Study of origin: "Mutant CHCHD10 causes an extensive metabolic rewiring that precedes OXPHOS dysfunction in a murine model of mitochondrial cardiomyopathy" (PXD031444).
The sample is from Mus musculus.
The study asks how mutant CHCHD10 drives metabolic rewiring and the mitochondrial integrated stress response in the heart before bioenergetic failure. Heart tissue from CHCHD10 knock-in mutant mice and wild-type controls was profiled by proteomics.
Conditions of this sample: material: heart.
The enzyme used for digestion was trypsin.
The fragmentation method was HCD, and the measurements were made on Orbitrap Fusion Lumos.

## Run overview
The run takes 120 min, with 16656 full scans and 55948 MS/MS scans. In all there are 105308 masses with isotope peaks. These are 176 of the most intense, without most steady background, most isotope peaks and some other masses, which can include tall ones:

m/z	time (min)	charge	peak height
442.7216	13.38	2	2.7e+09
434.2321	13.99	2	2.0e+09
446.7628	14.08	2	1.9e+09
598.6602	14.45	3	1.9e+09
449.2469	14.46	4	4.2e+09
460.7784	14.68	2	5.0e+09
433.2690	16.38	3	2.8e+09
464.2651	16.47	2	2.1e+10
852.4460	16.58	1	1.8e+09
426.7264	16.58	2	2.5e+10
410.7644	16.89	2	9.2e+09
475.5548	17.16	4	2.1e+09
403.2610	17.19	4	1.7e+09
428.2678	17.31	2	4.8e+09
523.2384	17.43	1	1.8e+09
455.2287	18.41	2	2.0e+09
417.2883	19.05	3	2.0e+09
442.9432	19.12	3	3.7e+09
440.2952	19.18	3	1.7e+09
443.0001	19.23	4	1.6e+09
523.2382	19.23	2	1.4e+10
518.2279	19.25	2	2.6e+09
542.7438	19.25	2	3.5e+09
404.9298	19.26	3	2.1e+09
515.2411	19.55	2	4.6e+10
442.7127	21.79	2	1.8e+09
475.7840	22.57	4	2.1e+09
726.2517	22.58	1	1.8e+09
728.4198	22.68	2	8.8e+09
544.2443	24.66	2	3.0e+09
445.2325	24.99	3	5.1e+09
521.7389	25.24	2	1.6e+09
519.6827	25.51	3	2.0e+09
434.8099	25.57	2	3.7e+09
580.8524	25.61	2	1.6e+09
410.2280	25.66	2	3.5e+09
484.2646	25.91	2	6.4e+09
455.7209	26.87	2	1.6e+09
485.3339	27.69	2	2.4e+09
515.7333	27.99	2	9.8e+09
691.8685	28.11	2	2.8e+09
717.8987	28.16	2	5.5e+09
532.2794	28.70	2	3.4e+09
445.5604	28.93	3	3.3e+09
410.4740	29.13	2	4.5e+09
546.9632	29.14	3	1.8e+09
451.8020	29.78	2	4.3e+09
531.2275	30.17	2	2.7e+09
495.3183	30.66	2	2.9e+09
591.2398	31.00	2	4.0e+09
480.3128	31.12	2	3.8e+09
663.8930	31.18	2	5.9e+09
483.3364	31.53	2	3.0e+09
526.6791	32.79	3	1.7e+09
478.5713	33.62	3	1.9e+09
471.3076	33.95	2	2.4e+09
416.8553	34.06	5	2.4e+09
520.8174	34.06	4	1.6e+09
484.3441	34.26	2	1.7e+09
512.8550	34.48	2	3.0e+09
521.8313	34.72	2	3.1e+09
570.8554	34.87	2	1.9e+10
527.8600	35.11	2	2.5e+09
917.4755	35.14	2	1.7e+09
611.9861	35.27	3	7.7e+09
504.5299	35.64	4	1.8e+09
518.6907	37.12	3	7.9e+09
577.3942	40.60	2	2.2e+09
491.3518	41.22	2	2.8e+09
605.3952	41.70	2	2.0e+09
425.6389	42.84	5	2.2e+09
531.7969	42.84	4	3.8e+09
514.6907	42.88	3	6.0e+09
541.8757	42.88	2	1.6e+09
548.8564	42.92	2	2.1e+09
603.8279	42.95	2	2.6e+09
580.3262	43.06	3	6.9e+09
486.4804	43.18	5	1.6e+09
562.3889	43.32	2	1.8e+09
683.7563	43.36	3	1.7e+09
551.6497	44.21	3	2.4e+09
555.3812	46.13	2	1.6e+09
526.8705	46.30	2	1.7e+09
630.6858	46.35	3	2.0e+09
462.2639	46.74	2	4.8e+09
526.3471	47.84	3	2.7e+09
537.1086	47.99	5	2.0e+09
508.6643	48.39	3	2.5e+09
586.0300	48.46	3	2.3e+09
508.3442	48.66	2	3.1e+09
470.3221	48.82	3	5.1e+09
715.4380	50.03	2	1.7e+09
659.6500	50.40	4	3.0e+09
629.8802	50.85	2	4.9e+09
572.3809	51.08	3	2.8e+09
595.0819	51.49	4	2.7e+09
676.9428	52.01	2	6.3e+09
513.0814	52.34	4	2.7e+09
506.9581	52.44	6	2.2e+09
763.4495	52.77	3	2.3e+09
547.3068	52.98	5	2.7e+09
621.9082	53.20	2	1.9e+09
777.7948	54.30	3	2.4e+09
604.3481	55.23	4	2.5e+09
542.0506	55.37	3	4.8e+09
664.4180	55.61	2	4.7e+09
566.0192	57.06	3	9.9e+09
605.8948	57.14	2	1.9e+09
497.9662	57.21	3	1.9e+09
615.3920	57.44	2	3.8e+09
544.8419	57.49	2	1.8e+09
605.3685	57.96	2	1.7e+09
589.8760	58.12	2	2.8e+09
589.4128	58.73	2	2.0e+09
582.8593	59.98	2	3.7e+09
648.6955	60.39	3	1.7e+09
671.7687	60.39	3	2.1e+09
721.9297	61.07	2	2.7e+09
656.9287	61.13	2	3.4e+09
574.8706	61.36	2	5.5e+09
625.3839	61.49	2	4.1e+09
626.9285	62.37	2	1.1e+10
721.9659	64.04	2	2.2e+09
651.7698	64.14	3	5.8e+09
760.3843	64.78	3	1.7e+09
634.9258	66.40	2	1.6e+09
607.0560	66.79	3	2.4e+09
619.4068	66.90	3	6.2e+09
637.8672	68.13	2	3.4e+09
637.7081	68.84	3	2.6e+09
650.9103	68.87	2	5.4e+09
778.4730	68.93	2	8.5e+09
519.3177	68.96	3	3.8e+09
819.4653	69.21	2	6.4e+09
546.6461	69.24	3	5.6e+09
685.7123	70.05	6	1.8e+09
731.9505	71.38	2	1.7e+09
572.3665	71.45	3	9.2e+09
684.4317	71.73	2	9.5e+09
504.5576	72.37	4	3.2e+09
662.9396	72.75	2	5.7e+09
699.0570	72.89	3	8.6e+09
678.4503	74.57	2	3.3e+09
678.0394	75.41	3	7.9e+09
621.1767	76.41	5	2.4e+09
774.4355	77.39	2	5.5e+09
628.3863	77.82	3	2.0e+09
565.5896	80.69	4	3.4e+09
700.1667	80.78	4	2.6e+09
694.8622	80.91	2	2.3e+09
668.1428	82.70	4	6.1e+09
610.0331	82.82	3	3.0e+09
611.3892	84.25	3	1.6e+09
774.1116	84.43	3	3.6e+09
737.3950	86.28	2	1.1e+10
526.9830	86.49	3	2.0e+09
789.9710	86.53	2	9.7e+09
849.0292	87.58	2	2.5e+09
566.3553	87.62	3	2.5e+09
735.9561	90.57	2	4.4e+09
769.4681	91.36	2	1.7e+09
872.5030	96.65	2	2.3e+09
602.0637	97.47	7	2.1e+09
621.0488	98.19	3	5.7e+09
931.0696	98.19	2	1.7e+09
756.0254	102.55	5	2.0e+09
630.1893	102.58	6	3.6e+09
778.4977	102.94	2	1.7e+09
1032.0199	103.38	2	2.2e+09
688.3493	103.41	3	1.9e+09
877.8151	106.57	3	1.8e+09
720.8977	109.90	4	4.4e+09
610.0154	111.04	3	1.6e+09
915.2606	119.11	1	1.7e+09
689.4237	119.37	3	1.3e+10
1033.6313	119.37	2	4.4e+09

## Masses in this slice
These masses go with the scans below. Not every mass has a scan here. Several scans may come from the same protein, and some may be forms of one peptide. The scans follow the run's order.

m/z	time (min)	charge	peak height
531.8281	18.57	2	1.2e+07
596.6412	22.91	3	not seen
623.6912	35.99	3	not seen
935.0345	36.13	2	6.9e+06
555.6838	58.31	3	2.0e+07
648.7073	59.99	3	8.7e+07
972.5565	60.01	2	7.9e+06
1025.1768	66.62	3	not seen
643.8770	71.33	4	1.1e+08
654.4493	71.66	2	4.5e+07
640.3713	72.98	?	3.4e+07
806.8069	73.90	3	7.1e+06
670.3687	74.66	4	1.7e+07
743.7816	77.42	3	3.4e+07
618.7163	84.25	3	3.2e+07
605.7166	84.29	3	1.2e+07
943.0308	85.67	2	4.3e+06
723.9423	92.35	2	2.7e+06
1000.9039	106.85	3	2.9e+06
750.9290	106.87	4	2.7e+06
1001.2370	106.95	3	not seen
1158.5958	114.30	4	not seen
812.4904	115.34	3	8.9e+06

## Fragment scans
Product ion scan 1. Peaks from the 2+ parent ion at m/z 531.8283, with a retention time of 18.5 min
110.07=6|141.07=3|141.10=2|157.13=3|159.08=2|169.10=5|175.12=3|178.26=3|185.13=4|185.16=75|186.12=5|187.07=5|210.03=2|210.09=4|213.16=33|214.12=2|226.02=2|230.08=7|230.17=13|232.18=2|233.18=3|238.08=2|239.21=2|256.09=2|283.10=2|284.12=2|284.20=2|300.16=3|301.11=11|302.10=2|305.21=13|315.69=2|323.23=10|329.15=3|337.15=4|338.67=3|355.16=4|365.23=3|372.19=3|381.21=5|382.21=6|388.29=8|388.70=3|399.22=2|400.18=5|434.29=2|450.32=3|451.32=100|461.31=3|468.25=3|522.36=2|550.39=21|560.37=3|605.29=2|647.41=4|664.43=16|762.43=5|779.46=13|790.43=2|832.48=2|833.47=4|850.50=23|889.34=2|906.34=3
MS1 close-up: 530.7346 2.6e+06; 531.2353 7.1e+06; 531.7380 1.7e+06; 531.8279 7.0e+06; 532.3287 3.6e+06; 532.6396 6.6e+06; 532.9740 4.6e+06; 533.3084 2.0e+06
Proposed peptide: VIADNVK[TMTpro]
Certainty: 98%
Next best: n/a
Source protein: Triosephosphate isomerase (Tpi1, P17751)
Peak labels: 157.13 = int(IA-CO), 159.08 = int(AD-CO), 185.13 = int(IA), 185.16 = a2, 186.12 = int(NV-CO), 187.07 = int(AD), 213.16 = b2, 214.12 = int(NV), 230.08 = int(DN), 284.20 = b3, 300.16 = int(IAD), 301.11 = int(ADN), 305.21 = whole tag, 329.15 = int(DNV), 381.21 = b4-H2O, 399.22 = b4, 400.18 = int(ADNV), 434.29 = y1-NH3, 451.32 = y1, 550.39 = y2, 647.41 = y3-NH3, 664.43 = y3, 762.43 = y4-NH3, 779.46 = y4, 832.48 = y5-H2O, 833.47 = y5-NH3, 850.50 = y5

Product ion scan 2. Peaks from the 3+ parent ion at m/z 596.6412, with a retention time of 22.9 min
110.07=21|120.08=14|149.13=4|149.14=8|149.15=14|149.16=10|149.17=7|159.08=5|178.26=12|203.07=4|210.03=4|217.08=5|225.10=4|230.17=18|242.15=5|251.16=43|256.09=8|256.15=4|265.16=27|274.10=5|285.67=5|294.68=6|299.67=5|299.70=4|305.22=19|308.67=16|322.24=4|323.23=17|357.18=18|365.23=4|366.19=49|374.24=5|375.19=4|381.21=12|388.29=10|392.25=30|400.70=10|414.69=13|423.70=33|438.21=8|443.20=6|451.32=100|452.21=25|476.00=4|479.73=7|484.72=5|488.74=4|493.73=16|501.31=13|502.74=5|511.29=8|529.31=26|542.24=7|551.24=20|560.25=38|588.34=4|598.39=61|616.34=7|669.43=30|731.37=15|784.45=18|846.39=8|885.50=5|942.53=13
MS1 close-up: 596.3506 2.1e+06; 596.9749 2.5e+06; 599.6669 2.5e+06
Proposed peptide: [TMTpro]-SHSDN[Deamidated]GTDAFK[TMTpro]
Certainty: 99%
Next best: n/a
Source protein: Isoform 2 of Sorbin and SH3 domain-containing protein 2 (Sorbs2, Q3UTJ2-2) (or a close relative)
Peak labels: 110.07 = immonium H, 120.08 = immonium F, 159.08 = int(GT), 203.07 = int(SD), 217.08 = int(TD), 225.10 = int(HS), 256.09 = int(N[Deamidated]GT-H2O), 256.15 = b2-H2O(2+), 265.16 = b2(2+), 274.10 = int(N[Deamidated]GT), 299.67 = b3-H2O(2+), 299.70 = y2(2+), 305.22 = whole tag, 308.67 = b3(2+), 357.18 = b4-H2O(2+), 366.19 = b4(2+), 392.25 = b1, 414.69 = b5-H2O(2+), 423.70 = b5(2+), 443.20 = b6-H2O(2+), 451.32 = y1, 452.21 = b6(2+), 493.73 = b7-H2O(2+), 501.31 = a2, 502.74 = b7(2+), 511.29 = b2-H2O, 529.31 = b2, 551.24 = b8-H2O(2+), 560.25 = b8(2+), 588.34 = a3, 598.39 = y2, 616.34 = b3, 669.43 = y3, 731.37 = b4, 784.45 = y4, 846.39 = b5, 885.50 = y5, 942.53 = y6

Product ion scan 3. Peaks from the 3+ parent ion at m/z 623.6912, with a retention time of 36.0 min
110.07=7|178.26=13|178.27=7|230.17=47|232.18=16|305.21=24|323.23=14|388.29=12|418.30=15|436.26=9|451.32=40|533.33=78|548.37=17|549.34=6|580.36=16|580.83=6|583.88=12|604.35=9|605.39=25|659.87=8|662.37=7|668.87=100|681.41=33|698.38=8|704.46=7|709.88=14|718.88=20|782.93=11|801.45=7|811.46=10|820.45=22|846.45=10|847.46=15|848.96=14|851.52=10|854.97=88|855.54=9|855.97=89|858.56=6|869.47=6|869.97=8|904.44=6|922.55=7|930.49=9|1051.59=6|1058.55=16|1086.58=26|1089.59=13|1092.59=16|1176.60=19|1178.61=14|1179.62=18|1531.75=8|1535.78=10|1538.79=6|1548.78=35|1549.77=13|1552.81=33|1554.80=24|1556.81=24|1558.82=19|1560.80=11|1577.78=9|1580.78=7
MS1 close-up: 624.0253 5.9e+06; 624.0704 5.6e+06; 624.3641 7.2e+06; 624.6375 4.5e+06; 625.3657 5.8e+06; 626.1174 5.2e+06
Proposed peptide: [TMTpro]-LDEREAGITEK[TMTpro]
Certainty: 99%
Next best: n/a
Source protein: Triosephosphate isomerase (Tpi1, P17751)
Peak labels: 305.21 = whole tag, 418.30 = b1, 451.32 = y1, 533.33 = b2, 580.36 = y2, 604.35 = y8(2+), 659.87 = y9-H2O(2+), 662.37 = b3, 668.87 = y9(2+), 681.41 = y3, 709.88 = b10(2+), 801.45 = b4-NH3, 851.52 = y5, 922.55 = y6, 930.49 = b5-NH3, 1051.59 = y7, 1058.55 = b7-NH3

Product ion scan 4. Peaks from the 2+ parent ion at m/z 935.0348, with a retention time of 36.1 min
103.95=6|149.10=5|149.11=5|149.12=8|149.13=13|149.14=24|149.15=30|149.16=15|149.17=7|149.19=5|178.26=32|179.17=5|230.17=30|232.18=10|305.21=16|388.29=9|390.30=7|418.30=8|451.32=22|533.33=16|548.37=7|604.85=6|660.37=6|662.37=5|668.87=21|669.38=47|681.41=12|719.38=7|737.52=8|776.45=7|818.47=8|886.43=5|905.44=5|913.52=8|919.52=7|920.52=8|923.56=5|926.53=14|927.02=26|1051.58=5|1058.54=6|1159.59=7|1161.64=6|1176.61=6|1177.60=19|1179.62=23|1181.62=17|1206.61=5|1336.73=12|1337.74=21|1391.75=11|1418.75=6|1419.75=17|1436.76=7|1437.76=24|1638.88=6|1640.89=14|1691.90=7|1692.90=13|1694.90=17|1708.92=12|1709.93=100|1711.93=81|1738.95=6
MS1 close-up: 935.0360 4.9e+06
Same neutral mass as scan 3, in a different charge state and at about the same time. The peaks in common include scan 3's b1, b2, b3, y1, y3, y7 and y9(2+).
Proposed peptide: [TMTpro]-LDEREAGITEK[TMTpro]
Certainty: 98%
Next best: n/a
Source protein: Triosephosphate isomerase (Tpi1, P17751)
Peak labels: 305.21 = whole tag, 390.30 = a1, 418.30 = b1, 451.32 = y1, 533.33 = b2, 662.37 = b3, 668.87 = y9(2+), 681.41 = y3, 818.47 = b4, 926.53 = prec-NH3(2+), 1051.58 = y7, 1058.54 = b7-NH3, 1336.73 = y9, 1418.75 = b10

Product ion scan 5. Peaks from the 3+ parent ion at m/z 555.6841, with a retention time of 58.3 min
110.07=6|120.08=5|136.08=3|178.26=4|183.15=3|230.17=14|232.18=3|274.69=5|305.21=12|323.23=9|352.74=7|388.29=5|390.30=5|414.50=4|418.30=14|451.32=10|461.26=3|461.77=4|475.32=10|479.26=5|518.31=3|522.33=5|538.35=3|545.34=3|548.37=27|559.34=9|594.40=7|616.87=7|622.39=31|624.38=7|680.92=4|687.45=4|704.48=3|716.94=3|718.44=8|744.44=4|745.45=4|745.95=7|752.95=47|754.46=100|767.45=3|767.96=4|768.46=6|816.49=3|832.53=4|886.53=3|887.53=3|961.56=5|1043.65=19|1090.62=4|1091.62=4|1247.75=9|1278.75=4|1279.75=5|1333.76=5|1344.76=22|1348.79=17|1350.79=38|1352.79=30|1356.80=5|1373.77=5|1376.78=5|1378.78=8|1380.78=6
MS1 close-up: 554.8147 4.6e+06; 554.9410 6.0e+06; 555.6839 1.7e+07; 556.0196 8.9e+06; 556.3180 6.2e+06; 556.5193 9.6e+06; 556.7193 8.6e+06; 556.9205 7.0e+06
Proposed peptide: [TMTpro]-LGFPLERPK[TMTpro]
Certainty: 99%
Next best: n/a
Source protein: Citrate synthase, mitochondrial (Cs, Q9CZU6)
Peak labels: 120.08 = immonium F, 274.69 = y2(2+), 305.21 = whole tag, 352.74 = y3(2+), 390.30 = a1, 418.30 = b1, 451.32 = y1, 475.32 = b2, 522.33 = y6(2+), 548.37 = y2, 559.34 = b7(2+), 594.40 = a3, 622.39 = b3, 624.38 = y8(2+), 687.45 = y3-NH3, 704.48 = y3, 816.49 = y4-NH3, 832.53 = b5, 961.56 = b6, 1043.65 = y6, 1247.75 = y8

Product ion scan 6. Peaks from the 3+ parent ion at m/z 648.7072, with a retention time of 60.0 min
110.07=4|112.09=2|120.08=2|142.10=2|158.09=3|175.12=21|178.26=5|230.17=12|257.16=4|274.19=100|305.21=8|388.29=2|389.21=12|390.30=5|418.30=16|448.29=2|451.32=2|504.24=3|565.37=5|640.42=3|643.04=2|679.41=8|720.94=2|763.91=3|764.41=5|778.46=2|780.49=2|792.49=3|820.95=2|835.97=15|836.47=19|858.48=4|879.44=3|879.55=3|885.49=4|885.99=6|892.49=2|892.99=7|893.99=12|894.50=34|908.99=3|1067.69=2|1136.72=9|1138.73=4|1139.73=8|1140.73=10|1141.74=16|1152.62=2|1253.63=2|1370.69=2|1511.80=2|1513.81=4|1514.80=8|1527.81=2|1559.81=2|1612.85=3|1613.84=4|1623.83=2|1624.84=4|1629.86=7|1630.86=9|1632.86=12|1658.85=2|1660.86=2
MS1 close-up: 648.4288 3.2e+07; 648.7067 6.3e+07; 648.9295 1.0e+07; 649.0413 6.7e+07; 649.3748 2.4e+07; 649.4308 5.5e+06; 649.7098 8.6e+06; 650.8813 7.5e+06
Proposed peptide: [TMTpro]-LFNLSK[TMTpro]EDDVR
Certainty: 99%
Next best: n/a
Source protein: Small ribosomal subunit protein eS6 (Rps6, P62754)
Peak labels: 112.09 = immonium R-NH3, 120.08 = immonium F, 158.09 = y1-NH3, 175.12 = y1, 257.16 = y2-NH3, 274.19 = y2, 305.21 = whole tag, 389.21 = y3, 390.30 = a1, 418.30 = b1, 504.24 = y4, 565.37 = b2, 643.04 = prec-NH3(3+), 679.41 = b3, 720.94 = b7(2+), 763.91 = y10(2+), 764.41 = int(SK[TMTpro]ED), 778.46 = b8(2+), 792.49 = b4, 835.97 = b9(2+), 836.47 = b9(2+) iso1, 1152.62 = y7

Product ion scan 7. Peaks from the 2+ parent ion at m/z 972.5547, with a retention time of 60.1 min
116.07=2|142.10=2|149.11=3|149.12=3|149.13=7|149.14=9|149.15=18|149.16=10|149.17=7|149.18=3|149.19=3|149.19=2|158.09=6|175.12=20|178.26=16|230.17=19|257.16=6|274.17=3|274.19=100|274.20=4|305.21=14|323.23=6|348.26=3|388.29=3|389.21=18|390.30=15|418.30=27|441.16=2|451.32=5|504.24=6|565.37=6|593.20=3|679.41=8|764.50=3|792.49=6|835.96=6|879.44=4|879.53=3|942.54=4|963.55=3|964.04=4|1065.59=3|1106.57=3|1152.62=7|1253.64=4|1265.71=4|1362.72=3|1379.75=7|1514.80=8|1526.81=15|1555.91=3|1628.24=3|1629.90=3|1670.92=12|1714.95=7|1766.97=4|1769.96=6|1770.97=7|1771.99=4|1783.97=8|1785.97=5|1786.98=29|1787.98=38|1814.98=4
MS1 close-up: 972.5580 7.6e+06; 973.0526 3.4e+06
Same neutral mass as scan 6, in a different charge state and at about the same time. The peaks in common include that scan's b3, b4, b9(2+), y1, y2, y3, y4 and y7.
Proposed peptide: [TMTpro]-LFNLSK[TMTpro]EDDVR
Certainty: 99%
Next best: n/a
Source protein: Small ribosomal subunit protein eS6 (Rps6, P62754)
Peak labels: 158.09 = y1-NH3, 175.12 = y1, 257.16 = y2-NH3, 274.19 = y2, 305.21 = whole tag, 389.21 = y3, 390.30 = a1, 418.30 = b1, 504.24 = y4, 565.37 = b2, 679.41 = b3, 764.50 = a4, 792.49 = b4, 835.96 = b9(2+), 879.53 = b5, 963.55 = prec-H2O(2+), 964.04 = prec-NH3(2+), 1065.59 = y6, 1152.62 = y7, 1265.71 = y8, 1362.72 = y9-NH3, 1379.75 = y9, 1526.81 = y10, 1670.92 = b9

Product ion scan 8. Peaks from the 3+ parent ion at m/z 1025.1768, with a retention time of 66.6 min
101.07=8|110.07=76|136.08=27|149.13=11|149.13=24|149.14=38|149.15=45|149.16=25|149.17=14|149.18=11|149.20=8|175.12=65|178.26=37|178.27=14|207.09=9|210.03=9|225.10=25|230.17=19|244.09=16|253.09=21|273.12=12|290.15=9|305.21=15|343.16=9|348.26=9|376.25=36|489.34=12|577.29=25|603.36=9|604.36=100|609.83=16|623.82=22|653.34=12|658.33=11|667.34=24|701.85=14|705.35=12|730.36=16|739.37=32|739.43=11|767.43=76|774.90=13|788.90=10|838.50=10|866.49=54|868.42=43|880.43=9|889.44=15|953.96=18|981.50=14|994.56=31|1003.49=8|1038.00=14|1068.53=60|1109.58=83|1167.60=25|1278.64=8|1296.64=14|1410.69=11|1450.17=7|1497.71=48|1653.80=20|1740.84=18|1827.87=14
Proposed peptide: [TMTpro]-ALDYVQDHSSGVSNEVSIYQSSIDR
Certainty: 99%
Next best: n/a
Source protein: Isoform 2 of Sorbin and SH3 domain-containing protein 2 (Sorbs2, Q3UTJ2-2) (or a close relative)
Peak labels: 101.07 = immonium Q, 110.07 = immonium H, 136.08 = immonium Y, 175.12 = y1, 207.09 = int(HS-H2O), 225.10 = int(HS), 244.09 = int(QD), 253.09 = int(DH), 273.12 = y2-NH3, 290.15 = y2, 305.21 = whole tag, 343.16 = int(VQD), 348.26 = a1, 376.25 = b1, 489.34 = b2, 577.29 = y5, 604.36 = b3, 623.82 = b8(2+), 658.33 = b9-H2O(2+), 667.34 = b9(2+), 701.85 = b10-H2O(2+), 705.35 = y6, 730.36 = b11-H2O(2+), 739.37 = b11(2+), 739.43 = a4, 767.43 = b4, 788.90 = b12(2+), 838.50 = a5, 866.49 = b5, 868.42 = y7, 880.43 = b14-H2O(2+), 889.44 = b14(2+), 953.96 = b15(2+), 981.50 = y8, 994.56 = b6, 1003.49 = b16(2+), 1038.00 = b17-H2O(2+), 1068.53 = y9, 1109.58 = b7, 1167.60 = y10, 1278.64 = y11-H2O, 1296.64 = y11, 1410.69 = y12, 1497.71 = y13, 1653.80 = y15, 1740.84 = y16, 1827.87 = y17

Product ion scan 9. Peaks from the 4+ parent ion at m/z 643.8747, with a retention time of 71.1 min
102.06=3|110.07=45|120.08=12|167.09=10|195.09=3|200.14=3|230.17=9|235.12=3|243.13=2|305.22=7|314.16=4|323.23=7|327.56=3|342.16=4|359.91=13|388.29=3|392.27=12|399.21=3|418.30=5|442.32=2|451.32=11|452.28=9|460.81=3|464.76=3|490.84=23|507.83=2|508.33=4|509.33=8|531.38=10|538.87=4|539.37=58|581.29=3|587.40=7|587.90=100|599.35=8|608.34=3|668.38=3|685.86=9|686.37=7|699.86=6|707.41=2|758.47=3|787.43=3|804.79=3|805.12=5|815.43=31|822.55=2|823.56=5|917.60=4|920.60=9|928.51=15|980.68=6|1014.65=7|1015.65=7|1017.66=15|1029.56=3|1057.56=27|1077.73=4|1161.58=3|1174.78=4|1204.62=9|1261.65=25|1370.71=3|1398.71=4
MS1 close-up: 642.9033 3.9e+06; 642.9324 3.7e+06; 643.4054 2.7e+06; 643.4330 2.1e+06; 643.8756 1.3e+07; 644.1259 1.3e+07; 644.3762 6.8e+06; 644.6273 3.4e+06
Proposed peptide: [TMTpro]-FFSELEFGHPPPK[TMTpro]K[TMTpro]
Certainty: 99%
Next best: n/a
Source protein: Isoform 2 of Sorbin and SH3 domain-containing protein 2 (Sorbs2, Q3UTJ2-2) (or a close relative)
Peak labels: 102.06 = immonium E, 110.07 = immonium H, 120.08 = immonium F, 167.09 = int(GH-CO), 195.09 = int(GH), 235.12 = int(HP), 243.13 = int(EL), 305.22 = whole tag, 327.56 = y3(3+), 342.16 = int(FGH), 359.91 = y4(3+), 392.27 = y5(3+), 442.32 = y2(2+), 451.32 = y1, 452.28 = b1, 490.84 = y3(2+), 539.37 = y4(2+), 587.90 = y5(2+), 599.35 = b2, 668.38 = b3-H2O, 699.86 = b9(2+), 758.47 = y8(2+), 787.43 = a4, 815.43 = b4, 928.51 = b5, 980.68 = y3, 1029.56 = a6, 1057.56 = b6, 1077.73 = y4, 1174.78 = y5, 1204.62 = b7, 1261.65 = b8, 1370.71 = a9, 1398.71 = b9

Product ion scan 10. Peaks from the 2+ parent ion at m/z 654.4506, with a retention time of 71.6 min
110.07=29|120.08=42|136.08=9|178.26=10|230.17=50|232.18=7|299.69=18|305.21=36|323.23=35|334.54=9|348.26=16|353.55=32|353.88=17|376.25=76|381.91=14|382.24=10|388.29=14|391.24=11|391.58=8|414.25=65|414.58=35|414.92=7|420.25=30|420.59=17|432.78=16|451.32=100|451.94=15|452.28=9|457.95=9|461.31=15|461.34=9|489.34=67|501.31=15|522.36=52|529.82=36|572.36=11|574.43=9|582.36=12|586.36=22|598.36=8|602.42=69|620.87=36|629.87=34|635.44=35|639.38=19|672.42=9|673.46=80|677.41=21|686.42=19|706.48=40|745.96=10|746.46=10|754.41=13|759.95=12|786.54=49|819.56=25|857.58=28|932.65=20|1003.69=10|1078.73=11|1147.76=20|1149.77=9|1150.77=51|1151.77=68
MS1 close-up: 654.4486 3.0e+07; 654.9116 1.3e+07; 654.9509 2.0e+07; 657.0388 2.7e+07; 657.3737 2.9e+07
Proposed peptide: [TMTpro]-ALLALAK[TMTpro]
Certainty: 99%
Next best: n/a
Source protein: Annexin A1 (Anxa1, P10107) (or a close relative)
Peak labels: 305.21 = whole tag, 348.26 = a1, 376.25 = b1, 451.32 = y1, 461.34 = a2, 489.34 = b2, 522.36 = y2, 574.43 = a3, 602.42 = b3, 635.44 = y3, 673.46 = b4, 706.48 = y4, 786.54 = b5, 819.56 = y5, 857.58 = b6, 932.65 = y6

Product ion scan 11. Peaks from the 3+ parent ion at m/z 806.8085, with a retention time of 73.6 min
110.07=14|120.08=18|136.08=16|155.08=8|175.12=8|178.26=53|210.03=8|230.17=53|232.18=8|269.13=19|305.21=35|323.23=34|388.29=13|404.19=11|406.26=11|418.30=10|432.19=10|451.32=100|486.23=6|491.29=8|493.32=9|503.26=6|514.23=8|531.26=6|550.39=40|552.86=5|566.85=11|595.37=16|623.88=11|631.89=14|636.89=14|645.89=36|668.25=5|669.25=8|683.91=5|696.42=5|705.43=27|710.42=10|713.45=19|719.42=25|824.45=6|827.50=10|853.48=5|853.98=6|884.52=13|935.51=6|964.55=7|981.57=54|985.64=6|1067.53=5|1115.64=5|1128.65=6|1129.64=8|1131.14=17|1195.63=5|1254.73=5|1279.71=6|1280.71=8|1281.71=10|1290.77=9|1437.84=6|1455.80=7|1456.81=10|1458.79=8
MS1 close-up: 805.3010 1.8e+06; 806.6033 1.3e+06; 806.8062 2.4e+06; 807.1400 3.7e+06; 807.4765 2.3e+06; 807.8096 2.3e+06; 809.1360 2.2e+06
Proposed peptide: [TMTpro]-TK[TMTpro]FFGTFPGNYVK[TMTpro]
Certainty: 99%
Next best: n/a
Source protein: Isoform 2 of Sorbin and SH3 domain-containing protein 2 (Sorbs2, Q3UTJ2-2) (or a close relative)
Peak labels: 120.08 = immonium F, 136.08 = immonium Y, 155.08 = int(PG), 269.13 = int(PGN), 305.21 = whole tag, 406.26 = b1, 432.19 = int(PGNY), 451.32 = y1, 491.29 = y6(2+), 493.32 = b3(2+), 531.26 = int(PGNYV), 550.39 = y2, 566.85 = b4(2+), 595.37 = b5(2+), 636.89 = b6-H2O(2+), 645.89 = b6(2+), 696.42 = y3-NH3, 710.42 = b7-H2O(2+), 713.45 = y3, 719.42 = b7(2+), 827.50 = y4, 853.48 = b10(2+), 853.98 = b10(2+) iso1, 884.52 = y5, 964.55 = y6-NH3, 981.57 = y6, 985.64 = b3, 1128.65 = y7, 1290.77 = b6, 1437.84 = b7

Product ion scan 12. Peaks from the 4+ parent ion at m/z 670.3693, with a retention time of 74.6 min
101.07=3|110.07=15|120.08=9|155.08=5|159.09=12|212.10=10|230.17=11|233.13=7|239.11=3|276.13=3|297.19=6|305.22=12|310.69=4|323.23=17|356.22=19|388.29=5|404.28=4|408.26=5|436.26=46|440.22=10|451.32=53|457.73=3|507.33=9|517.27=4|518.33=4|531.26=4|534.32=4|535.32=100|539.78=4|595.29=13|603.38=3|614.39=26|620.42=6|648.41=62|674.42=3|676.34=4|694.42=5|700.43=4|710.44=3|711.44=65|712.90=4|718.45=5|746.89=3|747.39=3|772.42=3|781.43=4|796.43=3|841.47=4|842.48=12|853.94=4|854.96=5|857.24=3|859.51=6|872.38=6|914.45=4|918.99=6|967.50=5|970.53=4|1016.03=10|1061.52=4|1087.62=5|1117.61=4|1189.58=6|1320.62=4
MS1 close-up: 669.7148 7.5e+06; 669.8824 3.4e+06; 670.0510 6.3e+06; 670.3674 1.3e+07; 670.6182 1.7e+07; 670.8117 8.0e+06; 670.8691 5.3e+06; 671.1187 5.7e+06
Proposed peptide: [TMTpro]-MVIPGGIDVHTHFQMPYK[TMTpro]
Certainty: 99%
Next best: n/a
Source protein: Dihydropyrimidinase-related protein 3 (Dpysl3, Q62188)
Peak labels: 101.07 = immonium Q, 110.07 = immonium H, 120.08 = immonium F, 155.08 = int(PG), 212.10 = int(PGG), 239.11 = int(HT), 276.13 = int(FQ), 305.22 = whole tag, 356.22 = y3(2+), 408.26 = a1, 436.26 = b1, 440.22 = int(PGGID), 451.32 = y1, 507.33 = a2, 535.32 = b2, 614.39 = y2, 620.42 = a3, 648.41 = b3, 711.44 = y3, 712.90 = b11(2+), 746.89 = y9(2+), 747.39 = y9(2+) iso1, 772.42 = b12-H2O(2+), 781.43 = b12(2+), 796.43 = y10(2+), 842.48 = y4, 853.94 = y11(2+), 854.96 = b13(2+), 859.51 = b6, 918.99 = b14(2+), 967.50 = y14(2+), 970.53 = y5, 1016.03 = y15(2+), 1087.62 = b8, 1117.61 = y6

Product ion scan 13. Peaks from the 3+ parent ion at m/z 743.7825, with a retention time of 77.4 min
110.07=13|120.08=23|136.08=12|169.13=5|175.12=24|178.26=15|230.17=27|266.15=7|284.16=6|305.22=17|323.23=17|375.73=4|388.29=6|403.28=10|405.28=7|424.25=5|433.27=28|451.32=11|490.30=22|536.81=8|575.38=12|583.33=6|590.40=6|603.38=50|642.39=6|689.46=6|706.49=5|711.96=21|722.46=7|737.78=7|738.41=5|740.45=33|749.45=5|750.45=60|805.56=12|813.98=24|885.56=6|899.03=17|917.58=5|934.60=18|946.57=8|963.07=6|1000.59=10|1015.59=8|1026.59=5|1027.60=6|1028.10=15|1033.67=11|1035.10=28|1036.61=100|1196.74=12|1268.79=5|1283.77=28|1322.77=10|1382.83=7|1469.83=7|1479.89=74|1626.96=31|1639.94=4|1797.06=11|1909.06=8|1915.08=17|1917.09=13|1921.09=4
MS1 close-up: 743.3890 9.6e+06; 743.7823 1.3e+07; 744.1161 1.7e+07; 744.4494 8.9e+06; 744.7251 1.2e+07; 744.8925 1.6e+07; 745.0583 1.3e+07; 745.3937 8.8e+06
Proposed peptide: [TMTpro]-QGIFPVSYVEVVK[TMTpro]R
Certainty: 99%
Next best: n/a
Source protein: Isoform 2 of Sorbin and SH3 domain-containing protein 2 (Sorbs2, Q3UTJ2-2) (or a close relative)
Peak labels: 120.08 = immonium F, 136.08 = immonium Y, 175.12 = y1, 266.15 = int(PVS-H2O), 284.16 = int(PVS), 305.22 = whole tag, 403.28 = y4(2+), 405.28 = a1, 433.27 = b1, 490.30 = b2, 575.38 = a3, 590.40 = y2-NH3, 603.38 = b3, 642.39 = y8(2+), 689.46 = y3-NH3, 706.49 = y3, 722.46 = a4, 737.78 = prec-H2O(3+), 740.45 = y10(2+), 750.45 = b4, 805.56 = y4, 813.98 = y11(2+), 899.03 = y13(2+), 917.58 = y5-NH3, 934.60 = y5, 946.57 = b6, 1015.59 = b7-H2O, 1033.67 = y6, 1196.74 = y7, 1283.77 = y8, 1382.83 = y9, 1479.89 = y10, 1626.96 = y11, 1797.06 = y13

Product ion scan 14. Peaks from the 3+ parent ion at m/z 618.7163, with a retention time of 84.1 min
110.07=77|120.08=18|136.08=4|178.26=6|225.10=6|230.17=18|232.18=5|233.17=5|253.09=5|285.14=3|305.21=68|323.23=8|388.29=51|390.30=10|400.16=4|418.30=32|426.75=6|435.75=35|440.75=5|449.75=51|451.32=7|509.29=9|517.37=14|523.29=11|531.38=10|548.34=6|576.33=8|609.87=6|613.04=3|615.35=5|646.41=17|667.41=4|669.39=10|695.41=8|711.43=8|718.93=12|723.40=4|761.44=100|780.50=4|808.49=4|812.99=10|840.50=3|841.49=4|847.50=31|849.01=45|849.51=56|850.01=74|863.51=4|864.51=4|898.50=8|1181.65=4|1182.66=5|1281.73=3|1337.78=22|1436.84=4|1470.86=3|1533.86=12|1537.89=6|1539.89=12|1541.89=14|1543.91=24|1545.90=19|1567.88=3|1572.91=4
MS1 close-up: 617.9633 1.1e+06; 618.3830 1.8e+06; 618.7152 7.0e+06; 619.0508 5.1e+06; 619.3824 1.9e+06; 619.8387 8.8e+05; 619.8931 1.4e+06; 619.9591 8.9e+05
Proposed peptide: none found

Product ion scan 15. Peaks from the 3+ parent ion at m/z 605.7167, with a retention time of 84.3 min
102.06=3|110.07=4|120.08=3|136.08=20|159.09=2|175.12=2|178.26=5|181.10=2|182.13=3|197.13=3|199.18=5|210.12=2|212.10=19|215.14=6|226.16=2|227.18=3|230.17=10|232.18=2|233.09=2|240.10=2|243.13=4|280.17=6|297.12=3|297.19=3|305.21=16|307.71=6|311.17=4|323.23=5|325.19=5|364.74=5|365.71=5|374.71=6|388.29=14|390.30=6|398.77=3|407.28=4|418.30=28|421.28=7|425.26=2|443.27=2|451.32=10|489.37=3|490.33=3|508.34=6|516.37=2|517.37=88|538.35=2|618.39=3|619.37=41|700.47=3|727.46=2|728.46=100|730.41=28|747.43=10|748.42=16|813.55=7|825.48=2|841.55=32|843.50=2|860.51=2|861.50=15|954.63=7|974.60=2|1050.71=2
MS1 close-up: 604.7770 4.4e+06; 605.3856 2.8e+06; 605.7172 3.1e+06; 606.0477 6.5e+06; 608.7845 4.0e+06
Proposed peptide: [TMTpro]-IVPNILLEQ[Ammonia-loss]GK[TMTpro]
Certainty: 70%
Next best: n/a
Source protein: Citrate synthase, mitochondrial (Cs, Q9CZU6), if the peptide is right
Peak labels: 102.06 = immonium E, 197.13 = int(VP), 199.18 = int(IL-CO), 212.10 = int(PN), 215.14 = int(LE-CO), 226.16 = y1(2+), 227.18 = int(IL), 243.13 = int(LE), 305.21 = whole tag, 311.17 = int(VPN), 325.19 = int(PNI), 365.71 = y4-H2O(2+), 374.71 = y4(2+), 390.30 = a1, 418.30 = b1, 451.32 = y1, 489.37 = a2, 490.33 = y2-H2O, 508.34 = y2, 517.37 = b2, 619.37 = y3, 700.47 = a4, 728.46 = b4, 730.41 = y4-H2O, 748.42 = y4, 813.55 = a5, 841.55 = b5, 843.50 = y5-H2O, 861.50 = y5, 954.63 = b6

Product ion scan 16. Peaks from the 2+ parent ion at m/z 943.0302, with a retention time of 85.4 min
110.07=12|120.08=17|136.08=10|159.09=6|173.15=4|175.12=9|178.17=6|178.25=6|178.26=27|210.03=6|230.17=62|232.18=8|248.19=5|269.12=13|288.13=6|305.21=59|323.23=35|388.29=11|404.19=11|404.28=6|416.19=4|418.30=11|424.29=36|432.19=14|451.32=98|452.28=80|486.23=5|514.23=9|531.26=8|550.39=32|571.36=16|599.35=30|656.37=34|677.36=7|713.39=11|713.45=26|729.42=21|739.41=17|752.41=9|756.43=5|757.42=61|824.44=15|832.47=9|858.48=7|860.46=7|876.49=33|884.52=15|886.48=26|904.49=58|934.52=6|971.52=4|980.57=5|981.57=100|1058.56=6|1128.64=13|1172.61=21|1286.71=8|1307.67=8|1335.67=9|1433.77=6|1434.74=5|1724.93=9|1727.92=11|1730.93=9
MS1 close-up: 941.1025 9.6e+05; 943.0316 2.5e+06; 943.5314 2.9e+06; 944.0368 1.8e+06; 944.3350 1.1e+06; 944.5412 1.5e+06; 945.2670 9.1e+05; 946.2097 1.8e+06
Compared with scan 11, this peptide measures about 533.36 Da lighter. The peaks in common include that scan's y1, y2, y3, y5, y6 and y7. Moved by the same mass: that scan's b3 to 452.28 (b1 here), b6 to 757.42 (b4 here), b7 to 904.49 (b5 here).
Proposed peptide: [TMTpro]-FFGTFPGNYVK[TMTpro]
Certainty: 99%
Next best: n/a
Source protein: Isoform 2 of Sorbin and SH3 domain-containing protein 2 (Sorbs2, Q3UTJ2-2) (or a close relative)
Peak labels: 120.08 = immonium F, 136.08 = immonium Y, 269.12 = int(PGN), 305.21 = whole tag, 416.19 = int(FPGN), 424.29 = a1, 432.19 = int(PGNY), 451.32 = y1, 452.28 = b1, 531.26 = int(PGNYV), 550.39 = y2, 571.36 = a2, 599.35 = b2, 656.37 = b3, 713.45 = y3, 729.42 = a4, 739.41 = b4-H2O, 757.42 = b4, 876.49 = a5, 884.52 = y5, 886.48 = b5-H2O, 904.49 = b5, 934.52 = prec-NH3(2+), 981.57 = y6, 1058.56 = b7, 1128.64 = y7, 1172.61 = b8, 1286.71 = y9, 1307.67 = a9, 1335.67 = b9, 1433.77 = y10, 1434.74 = b10

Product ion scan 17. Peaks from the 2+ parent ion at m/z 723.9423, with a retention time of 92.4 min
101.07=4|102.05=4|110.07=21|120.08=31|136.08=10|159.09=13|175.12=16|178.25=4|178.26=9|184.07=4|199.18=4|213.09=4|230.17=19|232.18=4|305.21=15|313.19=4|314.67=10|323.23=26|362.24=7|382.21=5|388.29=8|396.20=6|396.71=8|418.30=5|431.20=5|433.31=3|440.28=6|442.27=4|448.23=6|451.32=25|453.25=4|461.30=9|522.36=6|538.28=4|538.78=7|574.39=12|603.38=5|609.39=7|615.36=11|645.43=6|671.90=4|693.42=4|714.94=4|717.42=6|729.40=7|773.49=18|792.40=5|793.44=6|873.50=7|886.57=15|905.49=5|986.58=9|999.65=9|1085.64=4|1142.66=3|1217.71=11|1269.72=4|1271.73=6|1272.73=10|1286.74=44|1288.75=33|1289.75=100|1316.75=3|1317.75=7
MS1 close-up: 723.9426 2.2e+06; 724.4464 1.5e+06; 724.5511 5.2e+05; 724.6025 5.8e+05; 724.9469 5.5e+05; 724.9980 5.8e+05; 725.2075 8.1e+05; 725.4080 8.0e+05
Proposed peptide: [TMTpro]-GVLAQLIWSR
Certainty: 99%
Next best: n/a
Source protein: Citrate synthase, mitochondrial (Cs, Q9CZU6)
Peak labels: 101.07 = immonium Q, 159.09 = immonium W, 175.12 = y1, 305.21 = whole tag, 313.19 = int(LAQ), 362.24 = b1, 431.20 = y3-NH3, 433.31 = a2, 448.23 = y3, 461.30 = b2, 574.39 = b3, 645.43 = b4, 714.94 = prec-H2O(2+), 773.49 = b5, 873.50 = y7, 886.57 = b6, 986.58 = y8, 999.65 = b7, 1085.64 = y9

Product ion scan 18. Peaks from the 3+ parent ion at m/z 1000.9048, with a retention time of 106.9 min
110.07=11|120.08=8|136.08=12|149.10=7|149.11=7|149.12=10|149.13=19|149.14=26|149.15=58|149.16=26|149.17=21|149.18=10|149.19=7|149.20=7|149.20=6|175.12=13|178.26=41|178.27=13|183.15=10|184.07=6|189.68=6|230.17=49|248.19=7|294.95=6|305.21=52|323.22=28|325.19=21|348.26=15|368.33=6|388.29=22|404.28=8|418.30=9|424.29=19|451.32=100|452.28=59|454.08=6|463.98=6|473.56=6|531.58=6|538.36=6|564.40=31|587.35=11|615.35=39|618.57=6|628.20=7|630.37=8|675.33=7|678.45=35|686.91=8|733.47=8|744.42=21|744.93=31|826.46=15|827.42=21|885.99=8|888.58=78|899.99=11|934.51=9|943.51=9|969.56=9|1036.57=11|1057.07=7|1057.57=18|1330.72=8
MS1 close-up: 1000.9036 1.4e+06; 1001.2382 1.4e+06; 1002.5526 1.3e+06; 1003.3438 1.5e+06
Proposed peptide: [TMTpro]-FYPDK[TMTpro]IDYFSLDPLNIK[TMTpro]
Certainty: 99%
Next best: n/a
Source protein: EH domain binding protein 1-like 1 (Ehbp1l1, E9QP49)
Peak labels: 120.08 = immonium F, 136.08 = immonium Y, 305.21 = whole tag, 325.19 = int(PLN), 424.29 = a1, 451.32 = y1, 452.28 = b1, 564.40 = y2, 587.35 = a2, 615.35 = b2, 630.37 = b5(2+), 678.45 = y3, 686.91 = b6(2+), 744.42 = b7(2+), 744.93 = b7(2+) iso1, 827.42 = b4, 888.58 = y5, 1036.57 = int(PDK[TMTpro]IDY), 1057.07 = b12(2+)

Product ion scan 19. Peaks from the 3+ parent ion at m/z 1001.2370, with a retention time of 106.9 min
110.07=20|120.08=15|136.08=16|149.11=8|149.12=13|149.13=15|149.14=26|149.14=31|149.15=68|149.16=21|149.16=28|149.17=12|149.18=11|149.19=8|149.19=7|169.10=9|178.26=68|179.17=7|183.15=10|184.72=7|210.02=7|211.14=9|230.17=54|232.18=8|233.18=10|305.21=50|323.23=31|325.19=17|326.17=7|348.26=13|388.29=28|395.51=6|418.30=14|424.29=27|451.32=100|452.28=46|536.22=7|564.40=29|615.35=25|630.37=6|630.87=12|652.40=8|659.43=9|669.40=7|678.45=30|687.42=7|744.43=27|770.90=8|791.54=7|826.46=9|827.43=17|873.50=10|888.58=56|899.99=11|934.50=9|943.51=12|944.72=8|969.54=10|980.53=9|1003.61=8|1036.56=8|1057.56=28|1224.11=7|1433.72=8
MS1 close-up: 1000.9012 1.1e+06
Proposed peptide: [TMTpro]-FYPDK[TMTpro]IDYFSLDPLNIK[TMTpro] picked at isotope +1
Certainty: 99%
Next best: n/a
Source protein: EH domain binding protein 1-like 1 (Ehbp1l1, E9QP49)
Peak labels: 120.08 = immonium F, 136.08 = immonium Y, 305.21 = whole tag, 325.19 = int(PLN), 326.17 = int(LDP), 424.29 = a1, 451.32 = y1, 452.28 = b1, 564.40 = y2, 615.35 = b2, 630.37 = b5(2+), 630.87 = b5(2+) iso1, 678.45 = y3, 744.43 = b7(2+), 791.54 = y4, 827.43 = b4, 873.50 = int(PDK[TMTpro]ID), 888.58 = y5, 1003.61 = y6, 1036.56 = int(PDK[TMTpro]IDY)

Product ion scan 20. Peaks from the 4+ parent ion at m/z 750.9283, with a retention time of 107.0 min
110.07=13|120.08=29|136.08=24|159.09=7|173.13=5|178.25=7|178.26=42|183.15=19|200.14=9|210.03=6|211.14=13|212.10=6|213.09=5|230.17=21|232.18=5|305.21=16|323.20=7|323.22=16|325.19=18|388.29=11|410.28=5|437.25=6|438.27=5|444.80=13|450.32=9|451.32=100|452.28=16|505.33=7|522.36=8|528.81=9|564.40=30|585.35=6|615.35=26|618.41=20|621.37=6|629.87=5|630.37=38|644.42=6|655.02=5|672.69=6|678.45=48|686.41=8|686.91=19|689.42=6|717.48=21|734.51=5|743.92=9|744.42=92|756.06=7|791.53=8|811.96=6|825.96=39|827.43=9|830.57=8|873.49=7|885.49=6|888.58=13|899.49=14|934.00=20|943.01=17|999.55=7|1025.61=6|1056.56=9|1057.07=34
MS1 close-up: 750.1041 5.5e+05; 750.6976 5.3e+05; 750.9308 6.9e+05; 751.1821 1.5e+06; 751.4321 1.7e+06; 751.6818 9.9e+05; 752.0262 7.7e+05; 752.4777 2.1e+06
The same neutral mass as scan 18, in a different charge state and at about the same time. Recurring here: scan 18's b5(2+), b6(2+), b7(2+), b12(2+), y1, y2, y3 and y5.
Proposed peptide: [TMTpro]-FYPDK[TMTpro]IDYFSLDPLNIK[TMTpro]
Certainty: 99%
Next best: n/a
Source protein: EH domain binding protein 1-like 1 (Ehbp1l1, E9QP49)
Peak labels: 120.08 = immonium F, 136.08 = immonium Y, 183.15 = int(PL-CO), 211.14 = int(PL), 213.09 = int(PD), 305.21 = whole tag, 325.19 = int(PLN), 438.27 = int(PLNI), 444.80 = y5(2+), 451.32 = y1, 452.28 = b1, 564.40 = y2, 615.35 = b2, 630.37 = b5(2+), 678.45 = y3, 686.91 = b6(2+), 744.42 = b7(2+), 791.53 = y4, 825.96 = b8(2+), 827.43 = b4, 888.58 = y5, 899.49 = b9(2+), 934.00 = b10-H2O(2+), 943.01 = b10(2+), 999.55 = b11(2+), 1057.07 = b12(2+)

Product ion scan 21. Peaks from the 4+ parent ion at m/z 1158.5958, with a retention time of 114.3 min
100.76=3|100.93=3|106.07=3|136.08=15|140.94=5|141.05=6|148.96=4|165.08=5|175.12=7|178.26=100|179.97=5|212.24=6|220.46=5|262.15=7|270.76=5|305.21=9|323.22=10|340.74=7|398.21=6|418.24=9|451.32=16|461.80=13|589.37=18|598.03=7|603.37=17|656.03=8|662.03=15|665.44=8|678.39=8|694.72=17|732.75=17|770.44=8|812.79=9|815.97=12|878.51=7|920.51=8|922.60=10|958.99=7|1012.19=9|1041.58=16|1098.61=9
Proposed peptide: [TMTpro]-AK[TMTpro]NPWPNVDAHSGVLLQYYGMTEMNYYTVLFGVSR picked at isotope +2
Certainty: 50%
Next best: [TMTpro]-AK[TMTpro]NPWPN[Deamidated]VDAHSGVLLQYYGMTEMNYYTVLFGVSR picked at isotope +1 (confidence 30%); [TMTpro]-AK[TMTpro]NPWPNVDAHSGVLLQYYGMTEMN[Deamidated]YYTVLFGVSR picked at isotope +1 (confidence 5%)
The 1 Da shift has two readings: isotope or deamidation.
Source protein: Citrate synthase, mitochondrial (Cs, Q9CZU6)
Peak labels (best match): 136.08 = immonium Y, 175.12 = y1, 262.15 = y2, 305.21 = whole tag, 418.24 = y4, 461.80 = b3(2+), 603.37 = b5(2+), 678.39 = y6, 694.72 = b14(3+), 812.79 = b17(3+), 815.97 = b9(2+), 878.51 = y8, 922.60 = b3, 1041.58 = y9

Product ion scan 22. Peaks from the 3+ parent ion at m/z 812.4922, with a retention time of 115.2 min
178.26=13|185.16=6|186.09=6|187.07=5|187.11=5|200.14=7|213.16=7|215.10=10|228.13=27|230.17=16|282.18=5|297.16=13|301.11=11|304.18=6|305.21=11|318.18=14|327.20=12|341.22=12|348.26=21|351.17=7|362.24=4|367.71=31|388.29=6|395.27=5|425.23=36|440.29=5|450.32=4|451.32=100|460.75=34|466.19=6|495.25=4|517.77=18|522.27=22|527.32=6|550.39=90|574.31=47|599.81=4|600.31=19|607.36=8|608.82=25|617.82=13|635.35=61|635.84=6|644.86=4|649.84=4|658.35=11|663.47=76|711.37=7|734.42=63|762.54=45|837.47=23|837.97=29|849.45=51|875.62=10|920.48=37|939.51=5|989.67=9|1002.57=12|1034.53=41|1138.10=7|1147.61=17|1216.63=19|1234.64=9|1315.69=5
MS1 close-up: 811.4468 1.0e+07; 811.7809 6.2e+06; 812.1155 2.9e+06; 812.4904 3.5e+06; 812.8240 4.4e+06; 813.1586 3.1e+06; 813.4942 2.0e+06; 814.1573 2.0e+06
Proposed peptide: [TMTpro]-GC[Carbamidomethyl]IVDANLSVLNLVIVK[TMTpro]
Certainty: 99%
Next best: n/a
Source protein: Small ribosomal subunit protein eS6 (Rps6, P62754)
Peak labels: 185.16 = int(IV-CO), 186.09 = int(AN), 187.07 = int(DA), 187.11 = int(SV), 200.14 = int(NL-CO), 213.16 = int(IV), 215.10 = int(VD), 228.13 = int(NL), 301.11 = int(DAN), 305.21 = whole tag, 327.20 = int(VLN), 341.22 = int(LNL), 362.24 = b1, 440.29 = int(VLNL), 451.32 = y1, 522.27 = b2, 550.39 = y2, 607.36 = a3, 635.35 = b3, 663.47 = y3, 734.42 = b4, 762.54 = y4, 849.45 = b5, 875.62 = y5, 920.48 = b6, 989.67 = y6, 1034.53 = b7, 1147.61 = b8, 1216.63 = b9-H2O, 1234.64 = b9, 1315.69 = b10-H2O

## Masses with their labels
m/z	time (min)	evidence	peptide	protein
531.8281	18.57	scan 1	VIADNVK[TMTpro]	Tpi1
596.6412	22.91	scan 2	[TMTpro]-SHSDN[Deamidated]GTDAFK[TMTpro]	Sorbs2 (or a close relative)
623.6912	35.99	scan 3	[TMTpro]-LDEREAGITEK[TMTpro]	Tpi1
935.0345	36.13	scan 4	[TMTpro]-LDEREAGITEK[TMTpro]	Tpi1
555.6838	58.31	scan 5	[TMTpro]-LGFPLERPK[TMTpro]	Cs
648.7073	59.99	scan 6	[TMTpro]-LFNLSK[TMTpro]EDDVR	Rps6
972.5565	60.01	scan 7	[TMTpro]-LFNLSK[TMTpro]EDDVR	Rps6
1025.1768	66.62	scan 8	[TMTpro]-ALDYVQDHSSGVSNEVSIYQSSIDR	Sorbs2 (or a close relative)
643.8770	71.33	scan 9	[TMTpro]-FFSELEFGHPPPK[TMTpro]K[TMTpro]	Sorbs2 (or a close relative)
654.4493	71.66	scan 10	[TMTpro]-ALLALAK[TMTpro]	Anxa1 (or a close relative)
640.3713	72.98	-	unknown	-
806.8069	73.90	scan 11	[TMTpro]-TK[TMTpro]FFGTFPGNYVK[TMTpro]	Sorbs2 (or a close relative)
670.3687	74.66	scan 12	[TMTpro]-MVIPGGIDVHTHFQMPYK[TMTpro]	Dpysl3
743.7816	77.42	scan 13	[TMTpro]-QGIFPVSYVEVVK[TMTpro]R	Sorbs2 (or a close relative)
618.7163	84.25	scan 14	unknown	-
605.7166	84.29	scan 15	[TMTpro]-IVPNILLEQ[Ammonia-loss]GK[TMTpro] (uncertain)	Cs, if the peptide is right
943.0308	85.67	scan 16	[TMTpro]-FFGTFPGNYVK[TMTpro]	Sorbs2 (or a close relative)
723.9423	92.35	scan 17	[TMTpro]-GVLAQLIWSR	Cs
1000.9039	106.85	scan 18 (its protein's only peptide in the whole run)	[TMTpro]-FYPDK[TMTpro]IDYFSLDPLNIK[TMTpro]	Ehbp1l1 (rests on one peptide)
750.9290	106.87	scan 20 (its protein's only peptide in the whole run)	[TMTpro]-FYPDK[TMTpro]IDYFSLDPLNIK[TMTpro]	Ehbp1l1 (rests on one peptide)
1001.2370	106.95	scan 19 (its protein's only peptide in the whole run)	[TMTpro]-FYPDK[TMTpro]IDYFSLDPLNIK[TMTpro] picked at isotope +1	Ehbp1l1 (rests on one peptide)
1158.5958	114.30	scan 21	[TMTpro]-AK[TMTpro]NPWPNVDAHSGVLLQYYGMTEMNYYTVLFGVSR picked at isotope +2 (uncertain)	Cs
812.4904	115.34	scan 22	[TMTpro]-GC[Carbamidomethyl]IVDANLSVLNLVIVK[TMTpro]	Rps6

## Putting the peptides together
- Scans 1, 3 and 4: 2 peptides of Triosephosphate isomerase (Tpi1, P17751). These scans cover residues 132-142 and 150-156 of its 249 residues.
- Scans 2, 8, 9, 11, 13 and 16: 6 peptides of Isoform 2 of Sorbin and SH3 domain-containing protein 2 (Sorbs2, Q3UTJ2-2). These scans cover residues 252-262, 395-433, 1181-1194 and 1281-1293 of its 1295 residues. Each could also come from a close relative.
- Scans 5, 17 and 21: 3 peptides of Citrate synthase, mitochondrial (Cs, Q9CZU6). These scans cover residues 394-428, 431-440 and 442-450 of its 464 residues. Scan 15 may belong here too.
- Scans 6, 7 and 22: 2 peptides of Small ribosomal subunit protein eS6 (Rps6, P62754). These scans cover residues 99-115 and 144-154 of its 249 residues.